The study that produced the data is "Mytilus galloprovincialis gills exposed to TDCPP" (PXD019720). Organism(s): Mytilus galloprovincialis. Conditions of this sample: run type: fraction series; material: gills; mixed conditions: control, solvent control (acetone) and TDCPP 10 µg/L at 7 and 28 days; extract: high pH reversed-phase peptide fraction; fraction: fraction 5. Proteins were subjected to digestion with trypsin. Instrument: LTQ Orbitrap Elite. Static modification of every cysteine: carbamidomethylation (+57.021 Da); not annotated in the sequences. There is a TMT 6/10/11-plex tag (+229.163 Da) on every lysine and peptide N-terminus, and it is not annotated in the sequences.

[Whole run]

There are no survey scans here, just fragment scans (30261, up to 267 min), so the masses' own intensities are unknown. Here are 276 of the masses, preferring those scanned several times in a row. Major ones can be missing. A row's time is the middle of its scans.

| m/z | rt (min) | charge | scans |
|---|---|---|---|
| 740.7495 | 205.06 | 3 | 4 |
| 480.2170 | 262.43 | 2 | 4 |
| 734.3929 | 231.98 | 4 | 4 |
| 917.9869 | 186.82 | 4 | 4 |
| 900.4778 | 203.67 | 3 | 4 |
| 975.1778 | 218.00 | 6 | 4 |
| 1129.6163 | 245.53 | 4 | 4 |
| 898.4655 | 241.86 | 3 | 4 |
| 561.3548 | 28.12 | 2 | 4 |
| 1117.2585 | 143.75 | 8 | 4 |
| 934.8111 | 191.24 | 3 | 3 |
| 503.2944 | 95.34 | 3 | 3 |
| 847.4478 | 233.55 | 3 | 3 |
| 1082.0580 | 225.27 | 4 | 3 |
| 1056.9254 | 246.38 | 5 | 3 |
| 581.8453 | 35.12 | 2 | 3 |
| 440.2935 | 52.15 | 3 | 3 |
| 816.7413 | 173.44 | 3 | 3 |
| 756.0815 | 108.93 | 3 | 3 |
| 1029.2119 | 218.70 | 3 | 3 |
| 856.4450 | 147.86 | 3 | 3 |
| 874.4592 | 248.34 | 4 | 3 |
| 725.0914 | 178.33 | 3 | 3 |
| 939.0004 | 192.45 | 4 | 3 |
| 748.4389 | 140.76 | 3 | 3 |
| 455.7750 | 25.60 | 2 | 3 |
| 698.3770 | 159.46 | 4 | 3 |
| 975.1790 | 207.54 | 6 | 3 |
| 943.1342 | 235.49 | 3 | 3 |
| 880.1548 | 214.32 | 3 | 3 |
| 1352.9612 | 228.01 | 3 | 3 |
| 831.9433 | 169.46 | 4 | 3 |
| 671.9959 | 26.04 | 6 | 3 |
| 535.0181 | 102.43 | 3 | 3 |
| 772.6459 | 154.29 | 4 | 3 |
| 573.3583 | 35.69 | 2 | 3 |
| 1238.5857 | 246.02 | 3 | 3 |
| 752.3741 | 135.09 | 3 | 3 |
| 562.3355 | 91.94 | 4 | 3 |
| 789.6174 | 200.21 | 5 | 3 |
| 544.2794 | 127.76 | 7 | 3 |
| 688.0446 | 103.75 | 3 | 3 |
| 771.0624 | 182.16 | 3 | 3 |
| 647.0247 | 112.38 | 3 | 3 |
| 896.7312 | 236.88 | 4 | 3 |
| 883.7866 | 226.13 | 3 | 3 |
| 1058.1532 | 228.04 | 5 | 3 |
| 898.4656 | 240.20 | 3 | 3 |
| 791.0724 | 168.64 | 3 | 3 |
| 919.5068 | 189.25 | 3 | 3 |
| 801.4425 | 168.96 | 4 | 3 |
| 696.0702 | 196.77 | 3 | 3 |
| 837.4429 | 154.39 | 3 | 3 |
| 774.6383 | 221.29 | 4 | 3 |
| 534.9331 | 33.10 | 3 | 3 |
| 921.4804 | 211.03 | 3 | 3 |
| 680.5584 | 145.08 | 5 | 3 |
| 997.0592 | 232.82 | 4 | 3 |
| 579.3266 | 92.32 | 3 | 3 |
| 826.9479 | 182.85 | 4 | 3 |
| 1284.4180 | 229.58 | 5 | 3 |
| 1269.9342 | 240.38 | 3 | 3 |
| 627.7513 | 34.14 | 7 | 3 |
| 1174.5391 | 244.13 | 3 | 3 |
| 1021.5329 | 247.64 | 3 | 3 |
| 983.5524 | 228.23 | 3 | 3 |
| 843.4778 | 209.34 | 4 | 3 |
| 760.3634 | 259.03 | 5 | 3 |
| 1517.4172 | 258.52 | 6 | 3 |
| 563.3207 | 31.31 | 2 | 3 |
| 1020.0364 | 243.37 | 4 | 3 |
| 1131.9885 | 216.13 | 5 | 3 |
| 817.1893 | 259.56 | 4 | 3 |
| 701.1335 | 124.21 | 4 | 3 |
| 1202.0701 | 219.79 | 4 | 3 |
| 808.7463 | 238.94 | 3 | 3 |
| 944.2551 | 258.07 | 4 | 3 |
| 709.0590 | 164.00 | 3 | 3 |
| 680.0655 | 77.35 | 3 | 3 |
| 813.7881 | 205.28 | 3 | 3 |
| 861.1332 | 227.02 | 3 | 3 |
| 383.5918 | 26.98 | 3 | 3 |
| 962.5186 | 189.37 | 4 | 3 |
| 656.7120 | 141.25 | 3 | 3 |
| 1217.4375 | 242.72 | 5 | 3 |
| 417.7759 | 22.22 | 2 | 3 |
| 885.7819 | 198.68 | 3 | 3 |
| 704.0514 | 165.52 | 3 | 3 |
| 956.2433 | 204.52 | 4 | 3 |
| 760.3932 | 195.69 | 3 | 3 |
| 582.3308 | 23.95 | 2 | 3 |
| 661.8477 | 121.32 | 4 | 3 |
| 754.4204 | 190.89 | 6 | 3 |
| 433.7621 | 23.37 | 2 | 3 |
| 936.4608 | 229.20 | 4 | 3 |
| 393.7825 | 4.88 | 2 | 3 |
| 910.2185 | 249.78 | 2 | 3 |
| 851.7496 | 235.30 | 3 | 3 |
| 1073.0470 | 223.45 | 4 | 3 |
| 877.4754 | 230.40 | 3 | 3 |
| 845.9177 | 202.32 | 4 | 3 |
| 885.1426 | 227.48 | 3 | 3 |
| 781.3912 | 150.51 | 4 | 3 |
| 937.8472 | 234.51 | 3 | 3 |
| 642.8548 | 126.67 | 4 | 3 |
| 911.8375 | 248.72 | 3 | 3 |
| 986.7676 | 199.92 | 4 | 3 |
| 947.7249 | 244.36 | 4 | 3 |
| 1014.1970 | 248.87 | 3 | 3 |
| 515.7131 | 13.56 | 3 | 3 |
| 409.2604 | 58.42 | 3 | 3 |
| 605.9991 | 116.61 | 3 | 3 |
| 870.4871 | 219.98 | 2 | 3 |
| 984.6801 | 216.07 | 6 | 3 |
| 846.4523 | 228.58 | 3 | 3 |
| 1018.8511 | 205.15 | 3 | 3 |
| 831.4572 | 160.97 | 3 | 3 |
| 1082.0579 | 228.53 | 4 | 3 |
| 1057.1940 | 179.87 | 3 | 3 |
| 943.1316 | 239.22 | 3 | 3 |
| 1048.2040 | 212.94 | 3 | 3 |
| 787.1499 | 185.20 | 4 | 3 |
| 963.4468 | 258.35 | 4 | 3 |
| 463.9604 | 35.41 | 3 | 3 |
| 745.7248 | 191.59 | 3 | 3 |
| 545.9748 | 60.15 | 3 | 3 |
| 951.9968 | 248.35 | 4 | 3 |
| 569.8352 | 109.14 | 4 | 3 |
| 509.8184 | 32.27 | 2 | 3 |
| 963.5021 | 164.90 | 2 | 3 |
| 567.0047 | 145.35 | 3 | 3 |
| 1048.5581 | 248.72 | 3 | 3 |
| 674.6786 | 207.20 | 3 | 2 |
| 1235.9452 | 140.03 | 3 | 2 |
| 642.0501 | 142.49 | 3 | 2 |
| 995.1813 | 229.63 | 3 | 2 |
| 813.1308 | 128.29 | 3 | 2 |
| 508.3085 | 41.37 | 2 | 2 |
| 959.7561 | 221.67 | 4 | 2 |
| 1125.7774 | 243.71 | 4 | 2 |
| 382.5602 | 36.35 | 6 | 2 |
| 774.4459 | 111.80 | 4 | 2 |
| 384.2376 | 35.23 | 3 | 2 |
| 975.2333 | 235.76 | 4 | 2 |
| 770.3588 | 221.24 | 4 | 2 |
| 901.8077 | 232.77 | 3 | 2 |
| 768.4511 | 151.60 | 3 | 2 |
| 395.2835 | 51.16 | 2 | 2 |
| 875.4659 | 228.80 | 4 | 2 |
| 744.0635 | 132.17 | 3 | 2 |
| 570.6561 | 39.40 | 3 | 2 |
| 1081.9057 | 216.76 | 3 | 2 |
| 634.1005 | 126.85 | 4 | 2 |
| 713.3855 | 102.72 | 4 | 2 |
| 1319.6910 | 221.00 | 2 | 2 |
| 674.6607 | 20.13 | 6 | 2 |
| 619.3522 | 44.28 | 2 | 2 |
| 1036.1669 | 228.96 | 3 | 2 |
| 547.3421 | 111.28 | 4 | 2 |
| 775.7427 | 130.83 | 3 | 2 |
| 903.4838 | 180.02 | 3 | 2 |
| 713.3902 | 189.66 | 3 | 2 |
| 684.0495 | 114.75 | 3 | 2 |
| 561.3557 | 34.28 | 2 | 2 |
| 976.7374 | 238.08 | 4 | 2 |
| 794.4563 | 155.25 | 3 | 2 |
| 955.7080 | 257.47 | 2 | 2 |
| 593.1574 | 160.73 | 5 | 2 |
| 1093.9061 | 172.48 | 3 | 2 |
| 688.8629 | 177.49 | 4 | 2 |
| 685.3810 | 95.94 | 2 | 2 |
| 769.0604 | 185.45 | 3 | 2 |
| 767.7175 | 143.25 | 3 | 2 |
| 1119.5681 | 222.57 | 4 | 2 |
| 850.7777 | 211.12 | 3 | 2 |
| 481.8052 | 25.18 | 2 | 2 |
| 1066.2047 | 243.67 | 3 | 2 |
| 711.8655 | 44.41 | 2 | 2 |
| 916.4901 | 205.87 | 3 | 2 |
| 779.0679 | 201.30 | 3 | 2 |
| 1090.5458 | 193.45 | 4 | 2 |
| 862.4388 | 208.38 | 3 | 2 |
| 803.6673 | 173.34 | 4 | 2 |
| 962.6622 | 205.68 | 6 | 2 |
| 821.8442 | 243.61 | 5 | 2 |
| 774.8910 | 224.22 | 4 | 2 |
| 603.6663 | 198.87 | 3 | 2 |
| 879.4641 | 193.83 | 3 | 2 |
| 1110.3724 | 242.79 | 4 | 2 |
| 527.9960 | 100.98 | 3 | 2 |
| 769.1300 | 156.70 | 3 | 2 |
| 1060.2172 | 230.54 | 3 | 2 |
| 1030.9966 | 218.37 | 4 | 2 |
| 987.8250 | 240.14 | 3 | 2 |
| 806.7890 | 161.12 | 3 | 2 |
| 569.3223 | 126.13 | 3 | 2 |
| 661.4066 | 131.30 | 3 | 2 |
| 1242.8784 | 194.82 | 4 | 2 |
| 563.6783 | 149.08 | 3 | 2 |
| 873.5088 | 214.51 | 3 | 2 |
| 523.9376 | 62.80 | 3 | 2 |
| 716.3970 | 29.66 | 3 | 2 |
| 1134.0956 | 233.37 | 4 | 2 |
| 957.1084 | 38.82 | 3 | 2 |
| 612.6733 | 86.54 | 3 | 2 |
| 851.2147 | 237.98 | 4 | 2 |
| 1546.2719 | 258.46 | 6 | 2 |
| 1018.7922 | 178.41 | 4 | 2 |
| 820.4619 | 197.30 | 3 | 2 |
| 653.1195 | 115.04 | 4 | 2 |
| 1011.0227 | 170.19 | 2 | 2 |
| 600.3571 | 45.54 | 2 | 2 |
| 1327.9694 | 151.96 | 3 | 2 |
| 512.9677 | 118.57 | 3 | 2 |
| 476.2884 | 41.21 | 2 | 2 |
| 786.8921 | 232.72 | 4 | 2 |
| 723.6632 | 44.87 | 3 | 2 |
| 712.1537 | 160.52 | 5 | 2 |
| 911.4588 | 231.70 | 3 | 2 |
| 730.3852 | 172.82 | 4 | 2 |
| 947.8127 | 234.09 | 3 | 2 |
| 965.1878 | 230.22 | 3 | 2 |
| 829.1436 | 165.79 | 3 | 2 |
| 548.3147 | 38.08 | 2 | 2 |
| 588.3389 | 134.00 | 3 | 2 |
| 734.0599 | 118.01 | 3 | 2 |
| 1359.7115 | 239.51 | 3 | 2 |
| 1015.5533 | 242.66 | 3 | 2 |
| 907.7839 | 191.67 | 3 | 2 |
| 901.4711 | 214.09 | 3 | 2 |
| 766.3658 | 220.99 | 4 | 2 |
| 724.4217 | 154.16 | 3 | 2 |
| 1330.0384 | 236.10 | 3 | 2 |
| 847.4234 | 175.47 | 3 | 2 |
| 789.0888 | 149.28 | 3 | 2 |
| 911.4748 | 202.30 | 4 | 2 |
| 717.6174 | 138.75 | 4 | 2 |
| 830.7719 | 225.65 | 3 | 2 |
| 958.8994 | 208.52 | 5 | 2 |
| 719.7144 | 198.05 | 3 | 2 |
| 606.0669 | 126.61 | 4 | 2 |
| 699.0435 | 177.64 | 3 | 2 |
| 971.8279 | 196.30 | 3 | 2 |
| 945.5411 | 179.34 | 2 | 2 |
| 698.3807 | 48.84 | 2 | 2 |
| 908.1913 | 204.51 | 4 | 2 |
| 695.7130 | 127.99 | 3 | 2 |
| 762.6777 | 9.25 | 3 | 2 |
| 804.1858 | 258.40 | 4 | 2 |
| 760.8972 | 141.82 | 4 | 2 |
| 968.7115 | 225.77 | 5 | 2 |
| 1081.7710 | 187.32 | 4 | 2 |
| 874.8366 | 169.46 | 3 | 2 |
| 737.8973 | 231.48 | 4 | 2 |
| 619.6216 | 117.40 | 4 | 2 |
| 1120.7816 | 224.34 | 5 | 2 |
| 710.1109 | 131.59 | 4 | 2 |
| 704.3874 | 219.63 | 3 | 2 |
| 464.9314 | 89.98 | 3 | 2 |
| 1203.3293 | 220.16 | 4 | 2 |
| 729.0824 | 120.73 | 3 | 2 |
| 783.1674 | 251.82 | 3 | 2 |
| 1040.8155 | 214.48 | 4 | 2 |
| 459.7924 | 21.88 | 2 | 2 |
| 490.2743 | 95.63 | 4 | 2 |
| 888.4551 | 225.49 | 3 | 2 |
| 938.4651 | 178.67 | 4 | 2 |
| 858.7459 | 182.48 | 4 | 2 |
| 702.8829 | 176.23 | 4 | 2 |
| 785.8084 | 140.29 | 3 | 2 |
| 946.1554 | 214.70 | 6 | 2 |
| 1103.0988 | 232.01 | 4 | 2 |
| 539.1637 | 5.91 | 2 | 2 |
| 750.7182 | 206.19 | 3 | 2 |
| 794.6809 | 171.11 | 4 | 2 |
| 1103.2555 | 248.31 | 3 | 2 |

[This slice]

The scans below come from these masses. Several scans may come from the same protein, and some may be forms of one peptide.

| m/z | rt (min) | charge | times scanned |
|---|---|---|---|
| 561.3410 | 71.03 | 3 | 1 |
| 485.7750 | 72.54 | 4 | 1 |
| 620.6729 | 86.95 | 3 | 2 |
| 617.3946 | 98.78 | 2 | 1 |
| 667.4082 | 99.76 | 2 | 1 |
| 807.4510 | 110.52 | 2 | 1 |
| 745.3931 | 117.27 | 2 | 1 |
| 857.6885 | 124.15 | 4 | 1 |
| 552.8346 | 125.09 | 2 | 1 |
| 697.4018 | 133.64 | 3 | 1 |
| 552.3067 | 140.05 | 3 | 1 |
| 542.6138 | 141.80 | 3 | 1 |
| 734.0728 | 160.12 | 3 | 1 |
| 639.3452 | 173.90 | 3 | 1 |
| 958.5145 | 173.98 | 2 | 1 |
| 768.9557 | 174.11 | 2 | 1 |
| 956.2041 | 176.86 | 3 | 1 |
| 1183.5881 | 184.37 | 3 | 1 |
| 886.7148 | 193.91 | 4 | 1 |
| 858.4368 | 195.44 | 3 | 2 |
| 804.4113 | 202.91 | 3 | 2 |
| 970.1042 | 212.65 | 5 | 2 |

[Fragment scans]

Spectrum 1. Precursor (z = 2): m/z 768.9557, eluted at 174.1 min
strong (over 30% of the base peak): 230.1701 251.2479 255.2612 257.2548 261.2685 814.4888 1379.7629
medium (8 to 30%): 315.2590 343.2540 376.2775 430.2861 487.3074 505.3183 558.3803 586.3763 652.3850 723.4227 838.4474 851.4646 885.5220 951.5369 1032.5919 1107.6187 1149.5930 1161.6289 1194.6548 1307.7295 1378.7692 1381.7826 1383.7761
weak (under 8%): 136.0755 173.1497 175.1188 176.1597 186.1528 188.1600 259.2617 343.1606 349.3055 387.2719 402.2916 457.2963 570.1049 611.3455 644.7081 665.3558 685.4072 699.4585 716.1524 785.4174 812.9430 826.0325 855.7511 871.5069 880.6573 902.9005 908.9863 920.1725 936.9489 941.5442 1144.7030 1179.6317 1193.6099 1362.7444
Ions assigned: 230.1701 = intact tag, 315.2590 = a1, 343.2540 = b1, 376.2775 = y1, 402.2916 = a2, 430.2861 = b2, 487.3074 = b3, 505.3183 = y2, 558.3803 = a4, 586.3763 = b4, 652.3850 = y3, 699.4585 = b5, 723.4227 = y4, 814.4888 = b6, 838.4474 = y5, 885.5220 = b7, 951.5369 = y6, 1032.5919 = b8, 1107.6187 = y8, 1161.6289 = b9, 1194.6548 = y9
Best match: LSGVLDAFEK [0.99]
Source protein: Oligomycin sensitivity conferral protein (MGAL_10B052237, A0A8B6F8A8)

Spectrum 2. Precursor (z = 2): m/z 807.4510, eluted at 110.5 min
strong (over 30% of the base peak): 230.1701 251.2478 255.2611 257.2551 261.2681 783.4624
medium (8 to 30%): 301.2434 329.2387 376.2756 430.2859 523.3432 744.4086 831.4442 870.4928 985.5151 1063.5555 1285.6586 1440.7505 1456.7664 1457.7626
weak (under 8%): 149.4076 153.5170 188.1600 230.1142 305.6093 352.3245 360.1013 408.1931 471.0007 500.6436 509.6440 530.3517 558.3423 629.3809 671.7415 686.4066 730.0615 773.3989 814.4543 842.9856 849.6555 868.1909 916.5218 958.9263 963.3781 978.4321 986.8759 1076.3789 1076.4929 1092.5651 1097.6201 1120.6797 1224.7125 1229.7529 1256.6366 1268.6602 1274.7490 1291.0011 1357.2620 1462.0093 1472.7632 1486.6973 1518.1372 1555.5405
Ions assigned: 230.1701 = intact tag, 301.2434 = a1, 329.2387 = b1, 376.2756 = y1, 408.1931 = internal PYF, 430.2859 = b2, 523.3432 = y2, 530.3517 = a3, 558.3423 = b3, 629.3809 = b4, 686.4066 = y3, 744.4086 = b5, 783.4624 = y4, 831.4442 = b6, 870.4928 = y5, 985.5151 = y6, 1285.6586 = y9
Best match: VTQADSPYFK [0.99]
Source protein: Hydrocephalus-inducing protein (MGAL_10B001985, A0A8B6ER63)

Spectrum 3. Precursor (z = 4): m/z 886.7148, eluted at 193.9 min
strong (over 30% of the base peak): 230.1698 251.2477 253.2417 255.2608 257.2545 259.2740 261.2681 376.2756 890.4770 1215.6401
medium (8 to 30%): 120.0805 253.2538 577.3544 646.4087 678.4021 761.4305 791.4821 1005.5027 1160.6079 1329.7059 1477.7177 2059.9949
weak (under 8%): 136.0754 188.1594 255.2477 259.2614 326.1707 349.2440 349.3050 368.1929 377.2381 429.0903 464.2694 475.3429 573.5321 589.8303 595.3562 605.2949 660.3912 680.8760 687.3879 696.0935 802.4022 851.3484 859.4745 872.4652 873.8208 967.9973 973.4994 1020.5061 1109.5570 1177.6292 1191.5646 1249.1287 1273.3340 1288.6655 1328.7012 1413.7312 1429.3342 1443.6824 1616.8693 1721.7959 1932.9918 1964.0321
Ions assigned: 120.0805 = immonium F, 136.0754 = immonium Y, 230.1698 = intact tag, 326.1707 = internal PLD, 349.2440 = a1, 376.2756 = y1, 377.2381 = b1, 464.2694 = b2, 475.3429 = y2, 577.3544 = b3, 646.4087 = y4, 660.3912 = b4-18, 678.4021 = b4, 761.4305 = y5, 791.4821 = b5, 872.4652 = y6-18, 890.4770 = y6, 1005.5027 = y7, 1160.6079 = b8-17, 1177.6292 = b8, 1215.6401 = y9, 1288.6655 = b9-17, 2059.9949 = b15
Best match: FSLTLRDDQYESFLDRLPLDEDGNVK [0.99]
Source protein: EF-hand domain-containing protein (MGAL_10B044847, A0A8B6BEK1)

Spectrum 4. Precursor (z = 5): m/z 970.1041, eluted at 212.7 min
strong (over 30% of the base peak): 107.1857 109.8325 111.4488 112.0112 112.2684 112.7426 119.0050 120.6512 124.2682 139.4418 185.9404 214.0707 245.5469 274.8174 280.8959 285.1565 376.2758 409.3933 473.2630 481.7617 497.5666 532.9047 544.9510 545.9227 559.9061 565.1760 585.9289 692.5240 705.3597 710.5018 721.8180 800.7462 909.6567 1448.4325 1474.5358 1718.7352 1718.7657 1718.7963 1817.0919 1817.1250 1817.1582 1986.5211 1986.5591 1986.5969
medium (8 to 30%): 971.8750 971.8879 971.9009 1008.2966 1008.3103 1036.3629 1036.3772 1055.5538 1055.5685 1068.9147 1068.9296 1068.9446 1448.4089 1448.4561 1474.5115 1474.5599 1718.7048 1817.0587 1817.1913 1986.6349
Ions assigned: no assignments
Best match: no reliable match

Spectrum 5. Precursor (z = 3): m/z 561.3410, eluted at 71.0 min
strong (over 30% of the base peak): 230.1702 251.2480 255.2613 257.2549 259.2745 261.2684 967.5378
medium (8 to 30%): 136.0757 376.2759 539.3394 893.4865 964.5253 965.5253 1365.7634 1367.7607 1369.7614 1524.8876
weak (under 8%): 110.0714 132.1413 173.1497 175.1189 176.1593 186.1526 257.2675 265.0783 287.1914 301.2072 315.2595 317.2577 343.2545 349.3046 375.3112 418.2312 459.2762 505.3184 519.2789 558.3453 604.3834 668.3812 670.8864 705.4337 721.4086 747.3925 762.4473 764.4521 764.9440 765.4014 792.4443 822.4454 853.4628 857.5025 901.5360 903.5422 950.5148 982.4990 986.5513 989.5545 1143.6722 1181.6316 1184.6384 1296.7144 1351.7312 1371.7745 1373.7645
Ions assigned: 136.0757 = immonium Y, 230.1702 = intact tag, 315.2595 = a1, 343.2545 = b1, 376.2759 = y1, 418.2312 = y5-18^2, 539.3394 = y2, 668.3812 = y3, 853.4628 = y5, 982.4990 = y6, 1143.6722 = b6
Best match: LKEGQEYK [0.90]
Source protein: non-specific serine/threonine protein kinase (MGAL_10B021125, A0A8B6EEP5)
Probable second peptide in the scan: AASVYAVGR, 2+, precursor 561.83. Ions: 175.1189 = y1, 459.2762 = b3, 558.3453 = b4, 721.4086 = b5, 792.4443 = b6, 822.4454 = y8

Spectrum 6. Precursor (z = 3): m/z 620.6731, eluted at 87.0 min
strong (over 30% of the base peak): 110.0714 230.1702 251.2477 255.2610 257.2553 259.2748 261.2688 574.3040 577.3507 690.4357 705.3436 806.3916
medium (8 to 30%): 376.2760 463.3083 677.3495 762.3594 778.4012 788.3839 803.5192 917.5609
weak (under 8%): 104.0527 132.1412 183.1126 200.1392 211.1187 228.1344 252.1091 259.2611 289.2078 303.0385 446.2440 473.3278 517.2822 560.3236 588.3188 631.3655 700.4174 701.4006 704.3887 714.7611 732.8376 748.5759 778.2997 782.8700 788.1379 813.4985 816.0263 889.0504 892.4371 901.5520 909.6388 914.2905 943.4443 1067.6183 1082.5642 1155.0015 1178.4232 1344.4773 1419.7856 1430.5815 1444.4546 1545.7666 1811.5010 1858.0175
Ions assigned: 104.0527 = immonium M, 110.0714 = immonium H, 200.1392 = internal NI-28, 228.1344 = internal NI, 230.1702 = intact tag, 252.1091 = internal HN, 289.2078 = a1, 376.2760 = y1, 446.2440 = b2, 463.3083 = y2, 517.2822 = b3, 560.3236 = y3-17, 574.3040 = b4, 577.3507 = y3, 677.3495 = a5, 690.4357 = y4, 705.3436 = b5, 778.4012 = a6, 788.3839 = b6-18, 803.5192 = y5, 806.3916 = b6, 917.5609 = y6, 943.4443 = b7
Best match: SEAGMTHNILNSK [0.99]
Source protein: EF-hand domain-containing protein (MGAL_10B044847, A0A8B6BEK1)

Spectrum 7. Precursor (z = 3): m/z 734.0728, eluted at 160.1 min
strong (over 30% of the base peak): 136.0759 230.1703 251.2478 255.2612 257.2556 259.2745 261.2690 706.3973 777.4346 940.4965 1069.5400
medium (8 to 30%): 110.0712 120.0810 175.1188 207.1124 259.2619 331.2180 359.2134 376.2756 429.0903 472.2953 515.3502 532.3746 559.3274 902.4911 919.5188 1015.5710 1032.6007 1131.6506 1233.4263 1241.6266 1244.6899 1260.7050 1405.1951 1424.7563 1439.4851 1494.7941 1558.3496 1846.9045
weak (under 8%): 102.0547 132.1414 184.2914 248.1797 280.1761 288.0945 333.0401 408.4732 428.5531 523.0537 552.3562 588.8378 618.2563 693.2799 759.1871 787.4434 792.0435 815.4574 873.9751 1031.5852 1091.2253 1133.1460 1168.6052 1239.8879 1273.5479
Ions assigned: 102.0547 = immonium E, 120.0810 = immonium F, 136.0759 = immonium Y, 175.1188 = y1, 230.1703 = intact tag, 331.2180 = a1, 359.2134 = b1, 472.2953 = b2, 515.3502 = y2-17, 532.3746 = y2, 559.3274 = b3, 706.3973 = b4, 777.4346 = b5, 815.4574 = y5-17, 902.4911 = y6-17, 919.5188 = y6, 940.4965 = b6, 1015.5710 = y7-17, 1032.6007 = y7, 1069.5400 = b7, 1168.6052 = b8, 1260.7050 = y9, 1494.7941 = y11
Best match: EISFAYEVLSNADKR [0.99]
Source protein: DnaJ homolog subfamily A member 2 (MGAL_10B049415, A0A8B6CJG7)

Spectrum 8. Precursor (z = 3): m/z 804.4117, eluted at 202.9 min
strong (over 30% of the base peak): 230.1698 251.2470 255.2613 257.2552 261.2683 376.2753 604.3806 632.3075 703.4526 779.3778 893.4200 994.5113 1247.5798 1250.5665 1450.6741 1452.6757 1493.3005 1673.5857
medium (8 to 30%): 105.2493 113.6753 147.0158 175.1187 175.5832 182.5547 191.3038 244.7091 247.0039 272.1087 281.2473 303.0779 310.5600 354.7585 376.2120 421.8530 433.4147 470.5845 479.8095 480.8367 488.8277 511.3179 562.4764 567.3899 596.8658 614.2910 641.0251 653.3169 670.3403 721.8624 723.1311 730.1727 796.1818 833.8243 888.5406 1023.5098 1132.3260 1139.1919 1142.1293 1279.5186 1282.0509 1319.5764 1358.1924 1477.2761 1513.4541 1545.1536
Ions assigned: 230.1698 = intact tag, 376.2753 = y1, 604.3806 = y3, 614.2910 = b4-18, 632.3075 = b4, 703.4526 = y4, 779.3778 = b5, 888.5406 = y6, 893.4200 = b6, 1250.5665 = b9
Best match: EGTDFNLEDCINAVIDK [0.99]
Source protein: Uncharacterized protein (AM593_04984, A0A3R5Q1G5)

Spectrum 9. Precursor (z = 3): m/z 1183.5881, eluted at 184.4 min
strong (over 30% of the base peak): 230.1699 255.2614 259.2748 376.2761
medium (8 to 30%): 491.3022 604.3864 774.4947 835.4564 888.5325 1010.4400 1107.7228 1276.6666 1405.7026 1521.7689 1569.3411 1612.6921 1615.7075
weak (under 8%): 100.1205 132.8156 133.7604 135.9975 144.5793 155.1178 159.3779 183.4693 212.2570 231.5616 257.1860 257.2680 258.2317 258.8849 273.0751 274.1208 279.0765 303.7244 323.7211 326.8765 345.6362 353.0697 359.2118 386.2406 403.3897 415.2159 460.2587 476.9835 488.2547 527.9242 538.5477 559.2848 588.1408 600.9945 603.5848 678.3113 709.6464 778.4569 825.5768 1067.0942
Compared with scan 8, the neutral mass is about 1137.53 Da heavier. Recurring here: that scan's y1, y3 and y6.
Ions assigned: 230.1699 = intact tag, 359.2118 = b1, 376.2761 = y1, 460.2587 = a2, 488.2547 = b2, 491.3022 = y2, 559.2848 = b3, 604.3864 = y3, 774.4947 = y5, 888.5325 = y6, 1010.4400 = b6, 1276.6666 = y9, 1405.7026 = y10
Best match: EEACQYKEGTDFNLEDCINAVIDK [0.90]
Source protein: Uncharacterized protein (AM593_04984, A0A3R5Q1G5)

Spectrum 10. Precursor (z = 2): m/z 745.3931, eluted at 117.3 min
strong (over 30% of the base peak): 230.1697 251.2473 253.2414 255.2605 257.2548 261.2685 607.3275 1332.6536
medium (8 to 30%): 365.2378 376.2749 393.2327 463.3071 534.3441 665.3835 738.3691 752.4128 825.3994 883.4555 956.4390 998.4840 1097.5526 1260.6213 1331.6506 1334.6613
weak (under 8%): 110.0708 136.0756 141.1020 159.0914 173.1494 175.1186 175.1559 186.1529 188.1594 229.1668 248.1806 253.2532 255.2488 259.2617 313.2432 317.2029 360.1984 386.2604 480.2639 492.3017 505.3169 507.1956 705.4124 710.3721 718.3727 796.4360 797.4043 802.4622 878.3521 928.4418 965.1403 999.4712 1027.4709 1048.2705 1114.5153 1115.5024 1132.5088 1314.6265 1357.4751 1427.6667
Ions assigned: 136.0756 = immonium Y, 230.1697 = intact tag, 365.2378 = a1, 376.2749 = y1, 393.2327 = b1, 463.3071 = y2, 492.3017 = b2, 534.3441 = y3, 607.3275 = b3, 665.3835 = y4, 710.3721 = a4, 738.3691 = b4, 752.4128 = y5, 797.4043 = a5, 825.3994 = b5, 883.4555 = y6, 928.4418 = a6, 956.4390 = b6, 998.4840 = y7, 1027.4709 = b7, 1097.5526 = y8, 1114.5153 = b8
Best match: YVDMSMASK [0.99]
Source protein: Oligomycin sensitivity conferral protein (MGAL_10B052237, A0A8B6F8A8)

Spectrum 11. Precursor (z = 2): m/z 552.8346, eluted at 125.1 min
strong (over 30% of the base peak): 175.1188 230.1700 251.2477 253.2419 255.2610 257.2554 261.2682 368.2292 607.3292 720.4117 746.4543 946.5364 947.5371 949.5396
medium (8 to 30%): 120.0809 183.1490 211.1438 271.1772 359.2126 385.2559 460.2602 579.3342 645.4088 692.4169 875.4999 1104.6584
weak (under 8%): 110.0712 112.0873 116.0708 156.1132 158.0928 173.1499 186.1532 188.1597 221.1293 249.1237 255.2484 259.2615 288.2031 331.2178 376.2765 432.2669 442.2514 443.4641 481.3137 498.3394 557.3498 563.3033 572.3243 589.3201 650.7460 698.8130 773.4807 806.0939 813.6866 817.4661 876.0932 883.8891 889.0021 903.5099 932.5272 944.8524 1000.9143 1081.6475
Ions assigned: 112.0873 = immonium R-17, 120.0809 = immonium F, 158.0928 = y1-17, 175.1188 = y1, 230.1700 = intact tag, 271.1772 = y2-17, 288.2031 = y2, 331.2178 = a1, 359.2126 = b1, 368.2292 = y3-17, 385.2559 = y3, 432.2669 = a2, 442.2514 = b2-18, 460.2602 = b2, 481.3137 = y4-17, 498.3394 = y4, 579.3342 = a3, 589.3201 = b3-18, 607.3292 = b3, 645.4088 = y5, 692.4169 = a4, 720.4117 = b4, 746.4543 = y6, 817.4661 = b5, 1104.6584 = prec
Best match: ETFLPLR [0.99]
Source protein: Hydrocephalus-inducing protein (MGAL_10B001985, A0A8B6ER63)

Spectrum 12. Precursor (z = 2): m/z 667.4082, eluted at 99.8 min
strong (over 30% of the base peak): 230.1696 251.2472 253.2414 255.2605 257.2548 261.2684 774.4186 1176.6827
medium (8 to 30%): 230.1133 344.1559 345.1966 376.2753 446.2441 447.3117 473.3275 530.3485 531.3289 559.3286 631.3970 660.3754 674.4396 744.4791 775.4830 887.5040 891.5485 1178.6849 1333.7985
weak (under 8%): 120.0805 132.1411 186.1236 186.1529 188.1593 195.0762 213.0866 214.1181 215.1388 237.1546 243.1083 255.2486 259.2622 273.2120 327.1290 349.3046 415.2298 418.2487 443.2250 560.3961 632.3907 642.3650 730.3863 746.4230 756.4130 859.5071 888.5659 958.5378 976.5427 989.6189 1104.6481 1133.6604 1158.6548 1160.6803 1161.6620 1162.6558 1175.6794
Ions assigned: 230.1696 = intact tag, 345.1966 = b1, 376.2753 = y1, 418.2487 = a2, 446.2441 = b2, 447.3117 = y2, 531.3289 = a3, 559.3286 = b3, 560.3961 = y3, 642.3650 = b4-18, 660.3754 = b4, 674.4396 = y4, 746.4230 = a5, 756.4130 = b5-18, 774.4186 = b5, 775.4830 = y5, 859.5071 = a6, 887.5040 = b6, 888.5659 = y6, 958.5378 = b7, 989.6189 = y7, 1333.7985 = prec
Best match: DTLTNIAK [0.99]
Source protein: Oligomycin sensitivity conferral protein (MGAL_10B052237, A0A8B6F8A8)

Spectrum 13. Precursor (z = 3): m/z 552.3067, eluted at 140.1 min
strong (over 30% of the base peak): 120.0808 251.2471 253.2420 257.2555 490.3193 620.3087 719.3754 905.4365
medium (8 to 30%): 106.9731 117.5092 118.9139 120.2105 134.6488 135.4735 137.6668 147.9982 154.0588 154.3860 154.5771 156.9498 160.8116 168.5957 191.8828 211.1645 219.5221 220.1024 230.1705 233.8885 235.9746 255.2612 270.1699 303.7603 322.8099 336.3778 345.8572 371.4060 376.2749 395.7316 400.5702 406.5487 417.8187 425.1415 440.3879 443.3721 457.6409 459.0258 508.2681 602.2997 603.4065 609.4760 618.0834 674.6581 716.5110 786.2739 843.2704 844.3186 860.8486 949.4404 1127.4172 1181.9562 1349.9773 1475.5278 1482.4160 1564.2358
Ions assigned: 120.0808 = immonium F, 230.1705 = intact tag, 376.2749 = y1, 490.3193 = y2, 602.2997 = b4-18, 603.4065 = y3, 620.3087 = b4, 719.3754 = b5, 905.4365 = b7
Best match: SSESVADFLNK [0.99]
Source protein: Nuclear protein localization protein 4 homolog (MGAL_10B001544, A0A8B6H989)

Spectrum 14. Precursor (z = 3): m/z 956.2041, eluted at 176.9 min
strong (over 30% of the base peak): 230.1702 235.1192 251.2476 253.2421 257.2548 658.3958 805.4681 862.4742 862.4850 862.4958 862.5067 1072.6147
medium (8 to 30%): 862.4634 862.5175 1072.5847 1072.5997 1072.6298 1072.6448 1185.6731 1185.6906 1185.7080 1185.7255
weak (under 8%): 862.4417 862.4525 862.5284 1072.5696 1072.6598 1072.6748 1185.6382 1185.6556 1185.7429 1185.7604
Ions assigned: 230.1702 = intact tag, 658.3958 = b4, 805.4681 = b5, 862.4850 = b6, 1072.6147 = y7-17, 1072.6298 = b8, 1185.7080 = b9
Best match: SLVEFGPILPHSVGDEQEITIK [0.60]
Source protein: Hydrocephalus-inducing protein (MGAL_10B001985, A0A8B6ER63), if the peptide is right

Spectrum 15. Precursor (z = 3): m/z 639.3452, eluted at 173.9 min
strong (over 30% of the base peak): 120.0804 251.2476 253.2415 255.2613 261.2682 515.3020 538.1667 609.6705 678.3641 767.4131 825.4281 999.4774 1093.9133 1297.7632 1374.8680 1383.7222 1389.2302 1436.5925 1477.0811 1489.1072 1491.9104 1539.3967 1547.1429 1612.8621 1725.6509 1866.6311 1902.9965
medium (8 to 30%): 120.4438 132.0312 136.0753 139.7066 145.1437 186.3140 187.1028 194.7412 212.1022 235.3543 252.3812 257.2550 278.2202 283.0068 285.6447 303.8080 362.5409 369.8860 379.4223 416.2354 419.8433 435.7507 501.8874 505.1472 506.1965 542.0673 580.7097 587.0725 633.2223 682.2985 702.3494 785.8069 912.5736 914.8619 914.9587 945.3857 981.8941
Ions assigned: 120.0804 = immonium F, 136.0753 = immonium Y, 416.2354 = b2, 515.3020 = b3, 678.3641 = b4, 767.4131 = y4, 825.4281 = b5, 1383.7222 = y9-18
Best match: GEVYFPNIDFEK [0.90]
Source protein: Hydrocephalus-inducing protein (MGAL_10B001985, A0A8B6ER63)

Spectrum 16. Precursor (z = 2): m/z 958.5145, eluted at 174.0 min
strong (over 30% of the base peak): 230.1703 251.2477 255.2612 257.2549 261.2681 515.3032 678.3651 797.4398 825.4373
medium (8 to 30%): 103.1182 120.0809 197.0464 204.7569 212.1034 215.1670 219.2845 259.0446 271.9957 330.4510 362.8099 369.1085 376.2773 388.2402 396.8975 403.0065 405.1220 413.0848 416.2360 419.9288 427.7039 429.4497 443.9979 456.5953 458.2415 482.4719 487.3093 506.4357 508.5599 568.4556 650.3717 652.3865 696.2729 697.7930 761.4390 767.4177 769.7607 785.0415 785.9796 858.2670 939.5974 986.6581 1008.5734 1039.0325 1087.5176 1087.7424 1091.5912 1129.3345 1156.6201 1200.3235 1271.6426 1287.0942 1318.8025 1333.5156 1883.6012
Same neutral mass as scan 15, at another charge and at about the same time. Recurring here: that scan's b2, b3, b4, b5 and y4.
Ions assigned: 120.0809 = immonium F, 230.1703 = intact tag, 376.2773 = y1, 388.2402 = a2, 416.2360 = b2, 487.3093 = a3, 515.3032 = b3, 650.3717 = a4, 652.3865 = y3, 678.3651 = b4, 767.4177 = y4, 797.4398 = a5, 825.4373 = b5, 1091.5912 = y7
Best match: GEVYFPNIDFEK [0.99]
Source protein: Hydrocephalus-inducing protein (MGAL_10B001985, A0A8B6ER63)

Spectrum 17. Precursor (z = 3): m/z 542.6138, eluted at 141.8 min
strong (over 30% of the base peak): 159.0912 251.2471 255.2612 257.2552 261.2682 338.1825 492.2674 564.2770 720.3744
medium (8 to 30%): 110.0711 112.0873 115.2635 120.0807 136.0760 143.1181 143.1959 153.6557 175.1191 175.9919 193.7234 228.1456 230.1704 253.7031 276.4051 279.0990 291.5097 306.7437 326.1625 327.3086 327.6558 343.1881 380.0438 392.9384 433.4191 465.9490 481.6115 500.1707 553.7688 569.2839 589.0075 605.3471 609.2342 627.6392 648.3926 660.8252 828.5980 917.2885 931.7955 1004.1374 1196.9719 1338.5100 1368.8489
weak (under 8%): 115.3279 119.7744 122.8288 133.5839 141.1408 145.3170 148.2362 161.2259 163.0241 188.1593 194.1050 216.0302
Ions assigned: 112.0873 = immonium R-17, 120.0807 = immonium F, 136.0760 = immonium Y, 159.0912 = immonium W, 175.1191 = y1, 230.1704 = intact tag, 338.1825 = y2, 492.2674 = b2, 564.2770 = y4, 569.2839 = internal WRPE, 605.3471 = b3, 720.3744 = b4
Best match: FDLDWRPEYR [0.95]
Source protein: Uncharacterized protein (MGAL_10B076943, A0A8B6DNQ8)

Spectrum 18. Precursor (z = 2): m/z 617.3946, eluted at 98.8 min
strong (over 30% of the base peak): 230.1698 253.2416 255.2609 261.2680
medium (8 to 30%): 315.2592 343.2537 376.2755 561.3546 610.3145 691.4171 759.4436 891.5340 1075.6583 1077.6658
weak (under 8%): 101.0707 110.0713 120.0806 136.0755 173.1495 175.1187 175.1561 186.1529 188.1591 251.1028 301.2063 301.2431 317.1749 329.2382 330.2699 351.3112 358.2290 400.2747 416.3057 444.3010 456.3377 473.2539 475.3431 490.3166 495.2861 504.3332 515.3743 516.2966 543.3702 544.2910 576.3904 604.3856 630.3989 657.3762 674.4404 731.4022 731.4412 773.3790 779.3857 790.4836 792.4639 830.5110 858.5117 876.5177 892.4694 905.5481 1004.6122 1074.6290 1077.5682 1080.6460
Ions assigned: 230.1698 = intact tag, 315.2592 = a1, 343.2537 = b1, 376.2755 = y1, 416.3057 = a2, 444.3010 = b2, 475.3431 = y2, 515.3743 = a3, 543.3702 = b3, 604.3856 = y3, 630.3989 = b4, 691.4171 = y4, 759.4436 = b5, 790.4836 = y5, 830.5110 = a6, 858.5117 = b6, 891.5340 = y6
Best match: ITVSEVK [0.95]; else LTVSEVK [0.05]
Source protein: Transcriptional repressor p66 coiled-coil MBD2-interaction domain-containing protein (MGAL_10B093182, A0A8B6DHK7)

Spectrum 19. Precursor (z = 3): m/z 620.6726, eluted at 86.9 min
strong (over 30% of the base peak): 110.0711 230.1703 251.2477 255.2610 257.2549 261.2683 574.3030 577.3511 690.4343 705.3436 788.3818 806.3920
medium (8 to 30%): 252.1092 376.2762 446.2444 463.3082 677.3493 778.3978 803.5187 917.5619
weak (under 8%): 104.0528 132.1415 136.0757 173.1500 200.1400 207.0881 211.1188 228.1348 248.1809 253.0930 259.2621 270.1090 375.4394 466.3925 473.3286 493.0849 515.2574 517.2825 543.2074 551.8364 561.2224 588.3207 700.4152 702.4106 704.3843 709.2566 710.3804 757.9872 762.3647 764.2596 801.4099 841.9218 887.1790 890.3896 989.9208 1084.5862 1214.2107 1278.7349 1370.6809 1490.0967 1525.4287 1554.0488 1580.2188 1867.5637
Same precursor as scan 6 and at about the same time. Recurring here: that scan's b5, b6, y1, y2, y3, y4, y5 and y6.
Ions assigned: 104.0528 = immonium M, 110.0711 = immonium H, 200.1400 = internal NI-28, 228.1348 = internal NI, 230.1703 = intact tag, 252.1092 = internal HN, 376.2762 = y1, 446.2444 = b2, 463.3082 = y2, 517.2825 = b3, 574.3030 = b4, 577.3511 = y3, 677.3493 = a5, 690.4343 = y4, 705.3436 = b5, 778.3978 = a6, 788.3818 = b6-18, 803.5187 = y5, 806.3920 = b6, 917.5619 = y6
Best match: SEAGMTHNILNSK [0.99]
Source protein: EF-hand domain-containing protein (MGAL_10B044847, A0A8B6BEK1)

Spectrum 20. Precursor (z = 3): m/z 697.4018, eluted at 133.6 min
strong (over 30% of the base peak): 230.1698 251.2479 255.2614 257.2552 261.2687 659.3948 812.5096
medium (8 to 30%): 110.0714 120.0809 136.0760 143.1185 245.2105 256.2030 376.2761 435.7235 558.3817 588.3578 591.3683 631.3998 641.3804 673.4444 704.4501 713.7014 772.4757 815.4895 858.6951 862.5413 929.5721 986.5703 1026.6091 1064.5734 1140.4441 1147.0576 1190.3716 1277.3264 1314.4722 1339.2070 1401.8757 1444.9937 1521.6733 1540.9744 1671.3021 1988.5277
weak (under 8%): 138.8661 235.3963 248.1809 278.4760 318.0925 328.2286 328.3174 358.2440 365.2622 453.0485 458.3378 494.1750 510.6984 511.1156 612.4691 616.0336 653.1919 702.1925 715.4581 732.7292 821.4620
Ions assigned: 136.0760 = immonium Y, 230.1698 = intact tag, 376.2761 = y1, 588.3578 = b4, 591.3683 = y3, 631.3998 = a5, 641.3804 = b5-18, 659.3948 = b5, 704.4501 = y4, 772.4757 = b6, 815.4895 = y5-17, 929.5721 = y6, 1026.6091 = y7, 1064.5734 = b8
Best match: ATVSAIYEPPQINTK [0.99]
Source protein: Nuclear protein localization protein 4 homolog (MGAL_10B001544, A0A8B6H989)

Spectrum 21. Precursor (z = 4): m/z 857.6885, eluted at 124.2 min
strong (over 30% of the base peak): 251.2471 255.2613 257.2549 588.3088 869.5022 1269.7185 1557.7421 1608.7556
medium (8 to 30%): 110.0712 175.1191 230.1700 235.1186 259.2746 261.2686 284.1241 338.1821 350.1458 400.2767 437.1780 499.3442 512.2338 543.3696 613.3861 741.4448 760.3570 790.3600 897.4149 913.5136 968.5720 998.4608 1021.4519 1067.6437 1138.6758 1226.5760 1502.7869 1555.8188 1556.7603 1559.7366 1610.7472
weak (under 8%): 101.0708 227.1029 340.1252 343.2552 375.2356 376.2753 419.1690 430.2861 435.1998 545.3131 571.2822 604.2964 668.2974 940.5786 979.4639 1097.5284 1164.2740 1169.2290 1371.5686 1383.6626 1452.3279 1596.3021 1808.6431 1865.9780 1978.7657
Ions assigned: 101.0708 = immonium Q, 110.0712 = immonium H, 175.1191 = y1, 227.1029 = internal PE, 230.1700 = intact tag, 235.1186 = internal PH, 284.1241 = internal PEG, 338.1821 = internal VTH, 340.1252 = internal HDS, 343.2552 = b1, 350.1458 = internal PHD, 400.2767 = b2, 437.1780 = internal PHDS, 499.3442 = b3, 512.2338 = internal PEGVE, 571.2822 = y5-17, 588.3088 = y5, 613.3861 = b4, 741.4448 = b5, 760.3570 = y7, 869.5022 = b6, 897.4149 = y8, 940.5786 = a7, 968.5720 = b7, 998.4608 = y9, 1067.6437 = b8, 1097.5284 = y10, 1138.6758 = b9, 1226.5760 = y11, 1269.7185 = b10, 1608.7556 = y15
Best match: LGVNQQVVAMPHDSIPEGVEVTHGDPNTTR at M+1 [0.99]
Source protein: EF-hand domain-containing protein (MGAL_10B044847, A0A8B6BEK1)

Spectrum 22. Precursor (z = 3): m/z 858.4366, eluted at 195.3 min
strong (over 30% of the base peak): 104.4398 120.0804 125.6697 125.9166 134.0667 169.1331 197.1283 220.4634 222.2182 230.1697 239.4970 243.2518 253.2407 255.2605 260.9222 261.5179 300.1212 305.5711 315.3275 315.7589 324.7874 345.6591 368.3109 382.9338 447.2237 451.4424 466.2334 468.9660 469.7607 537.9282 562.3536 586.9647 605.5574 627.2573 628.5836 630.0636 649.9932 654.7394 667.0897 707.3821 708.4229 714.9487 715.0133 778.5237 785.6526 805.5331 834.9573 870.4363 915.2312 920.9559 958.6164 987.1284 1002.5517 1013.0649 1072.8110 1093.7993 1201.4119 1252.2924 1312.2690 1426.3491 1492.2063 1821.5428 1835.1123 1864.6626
Ions assigned: 120.0804 = immonium F, 230.1697 = intact tag, 707.3821 = y4, 708.4229 = b4, 870.4363 = y5, 1002.5517 = b6
Best match: IHIDFFNFEDPVYEDSK [0.40]
Source protein: Coiled-coil domain-containing protein 177-like (MGAL_10B049131, A0A8B6GLE7), if the peptide is right

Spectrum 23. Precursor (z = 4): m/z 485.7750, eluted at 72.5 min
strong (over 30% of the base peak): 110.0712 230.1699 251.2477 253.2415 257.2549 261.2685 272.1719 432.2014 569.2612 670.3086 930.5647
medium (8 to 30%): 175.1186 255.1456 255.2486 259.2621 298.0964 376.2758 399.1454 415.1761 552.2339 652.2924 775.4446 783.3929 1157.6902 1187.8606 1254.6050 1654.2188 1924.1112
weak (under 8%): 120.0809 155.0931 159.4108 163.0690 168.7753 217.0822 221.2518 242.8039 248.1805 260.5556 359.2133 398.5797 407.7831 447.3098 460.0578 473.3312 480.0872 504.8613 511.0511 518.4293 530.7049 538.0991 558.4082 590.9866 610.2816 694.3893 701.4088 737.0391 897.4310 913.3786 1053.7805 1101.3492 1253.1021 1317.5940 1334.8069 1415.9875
Ions assigned: 110.0712 = immonium H, 175.1186 = y1, 230.1699 = intact tag, 255.1456 = y2-17, 272.1719 = y2, 298.0964 = internal HC, 399.1454 = internal THC, 415.1761 = y3-17, 432.2014 = y3, 552.2339 = y4-17, 569.2612 = y4, 652.2924 = y5-18, 670.3086 = y5, 783.3929 = y6, 897.4310 = y7, 930.5647 = b4, 1157.6902 = b6
Best match: KVEDINLTHCPR [0.99]
Source protein: NF-kappa-B essential modulator NEMO CC2-LZ domain-containing protein (MGAL_10B023700, A0A8B6EDB2)

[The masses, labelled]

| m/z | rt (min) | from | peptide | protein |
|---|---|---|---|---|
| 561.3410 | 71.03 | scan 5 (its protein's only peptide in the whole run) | LKEGQEYK | non-specific serine/threonine protein kinase (A0A8B6EEP5) (rests on one peptide) |
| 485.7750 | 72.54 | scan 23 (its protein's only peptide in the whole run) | KVEDINLTHCPR | NF-kappa-B essential modulator NEMO CC2-LZ domain-containing protein (A0A8B6EDB2) (rests on one peptide) |
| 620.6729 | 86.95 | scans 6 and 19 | SEAGMTHNILNSK | EF-hand domain-containing protein (A0A8B6BEK1) |
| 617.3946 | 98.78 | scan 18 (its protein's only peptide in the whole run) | ITVSEVK | Transcriptional repressor p66 coiled-coil MBD2-interaction domain-containing protein (A0A8B6DHK7) (rests on one peptide) |
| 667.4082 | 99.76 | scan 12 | DTLTNIAK | Oligomycin sensitivity conferral protein (A0A8B6F8A8) |
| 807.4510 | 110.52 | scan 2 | VTQADSPYFK | Hydrocephalus-inducing protein (A0A8B6ER63) |
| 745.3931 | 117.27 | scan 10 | YVDMSMASK | Oligomycin sensitivity conferral protein (A0A8B6F8A8) |
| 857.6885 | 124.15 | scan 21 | LGVNQQVVAMPHDSIPEGVEVTHGDPNTTR at M+1 | EF-hand domain-containing protein (A0A8B6BEK1) |
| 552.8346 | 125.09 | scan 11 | ETFLPLR | Hydrocephalus-inducing protein (A0A8B6ER63) |
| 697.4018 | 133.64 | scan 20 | ATVSAIYEPPQINTK | Nuclear protein localization protein 4 homolog (A0A8B6H989) |
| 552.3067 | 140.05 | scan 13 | SSESVADFLNK | Nuclear protein localization protein 4 homolog (A0A8B6H989) |
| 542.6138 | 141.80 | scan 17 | FDLDWRPEYR | Uncharacterized protein (A0A8B6DNQ8) |
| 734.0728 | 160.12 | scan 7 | EISFAYEVLSNADKR | DnaJ homolog subfamily A member 2 (A0A8B6CJG7) |
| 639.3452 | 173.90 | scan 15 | GEVYFPNIDFEK | Hydrocephalus-inducing protein (A0A8B6ER63) |
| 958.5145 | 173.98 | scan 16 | GEVYFPNIDFEK | Hydrocephalus-inducing protein (A0A8B6ER63) |
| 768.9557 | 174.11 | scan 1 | LSGVLDAFEK | Oligomycin sensitivity conferral protein (A0A8B6F8A8) |
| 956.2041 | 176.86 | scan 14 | SLVEFGPILPHSVGDEQEITIK (uncertain) | Hydrocephalus-inducing protein (A0A8B6ER63), if the peptide is right |
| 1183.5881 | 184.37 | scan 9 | EEACQYKEGTDFNLEDCINAVIDK | Uncharacterized protein (A0A3R5Q1G5) |
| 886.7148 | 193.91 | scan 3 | FSLTLRDDQYESFLDRLPLDEDGNVK | EF-hand domain-containing protein (A0A8B6BEK1) |
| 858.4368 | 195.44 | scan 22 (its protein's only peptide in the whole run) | IHIDFFNFEDPVYEDSK (only a guess) | Coiled-coil domain-containing protein 177-like (A0A8B6GLE7), if the peptide is right (rests on one peptide) |
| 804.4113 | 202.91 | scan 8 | EGTDFNLEDCINAVIDK | Uncharacterized protein (A0A3R5Q1G5) |
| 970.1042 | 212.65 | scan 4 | not assigned | - |

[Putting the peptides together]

- Scans 1, 10 and 12: 3 peptides of Oligomycin sensitivity conferral protein (MGAL_10B052237, A0A8B6F8A8). These scans cover residues 86-93, 117-126 and 189-197 of its 209 residues.
- Scans 2, 11, 15 and 16: 3 peptides of Hydrocephalus-inducing protein (MGAL_10B001985, A0A8B6ER63). These scans cover residues 136-145, 447-453 and 1158-1169 of its 3293 residues. Scan 14 may belong here too.
- Scans 3, 6, 19 and 21: 3 peptides of EF-hand domain-containing protein (MGAL_10B044847, A0A8B6BEK1). These scans cover residues 82-111, 462-474 and 541-566 of its 948 residues.
- Scans 8 and 9: 2 peptides of Uncharacterized protein (AM593_04984, A0A3R5Q1G5). These scans cover residues 44-67 of its 175 residues.
- Scans 13 and 20: 2 peptides of Nuclear protein localization protein 4 homolog (MGAL_10B001544, A0A8B6H989). These scans cover residues 27-37 and 274-288 of its 622 residues.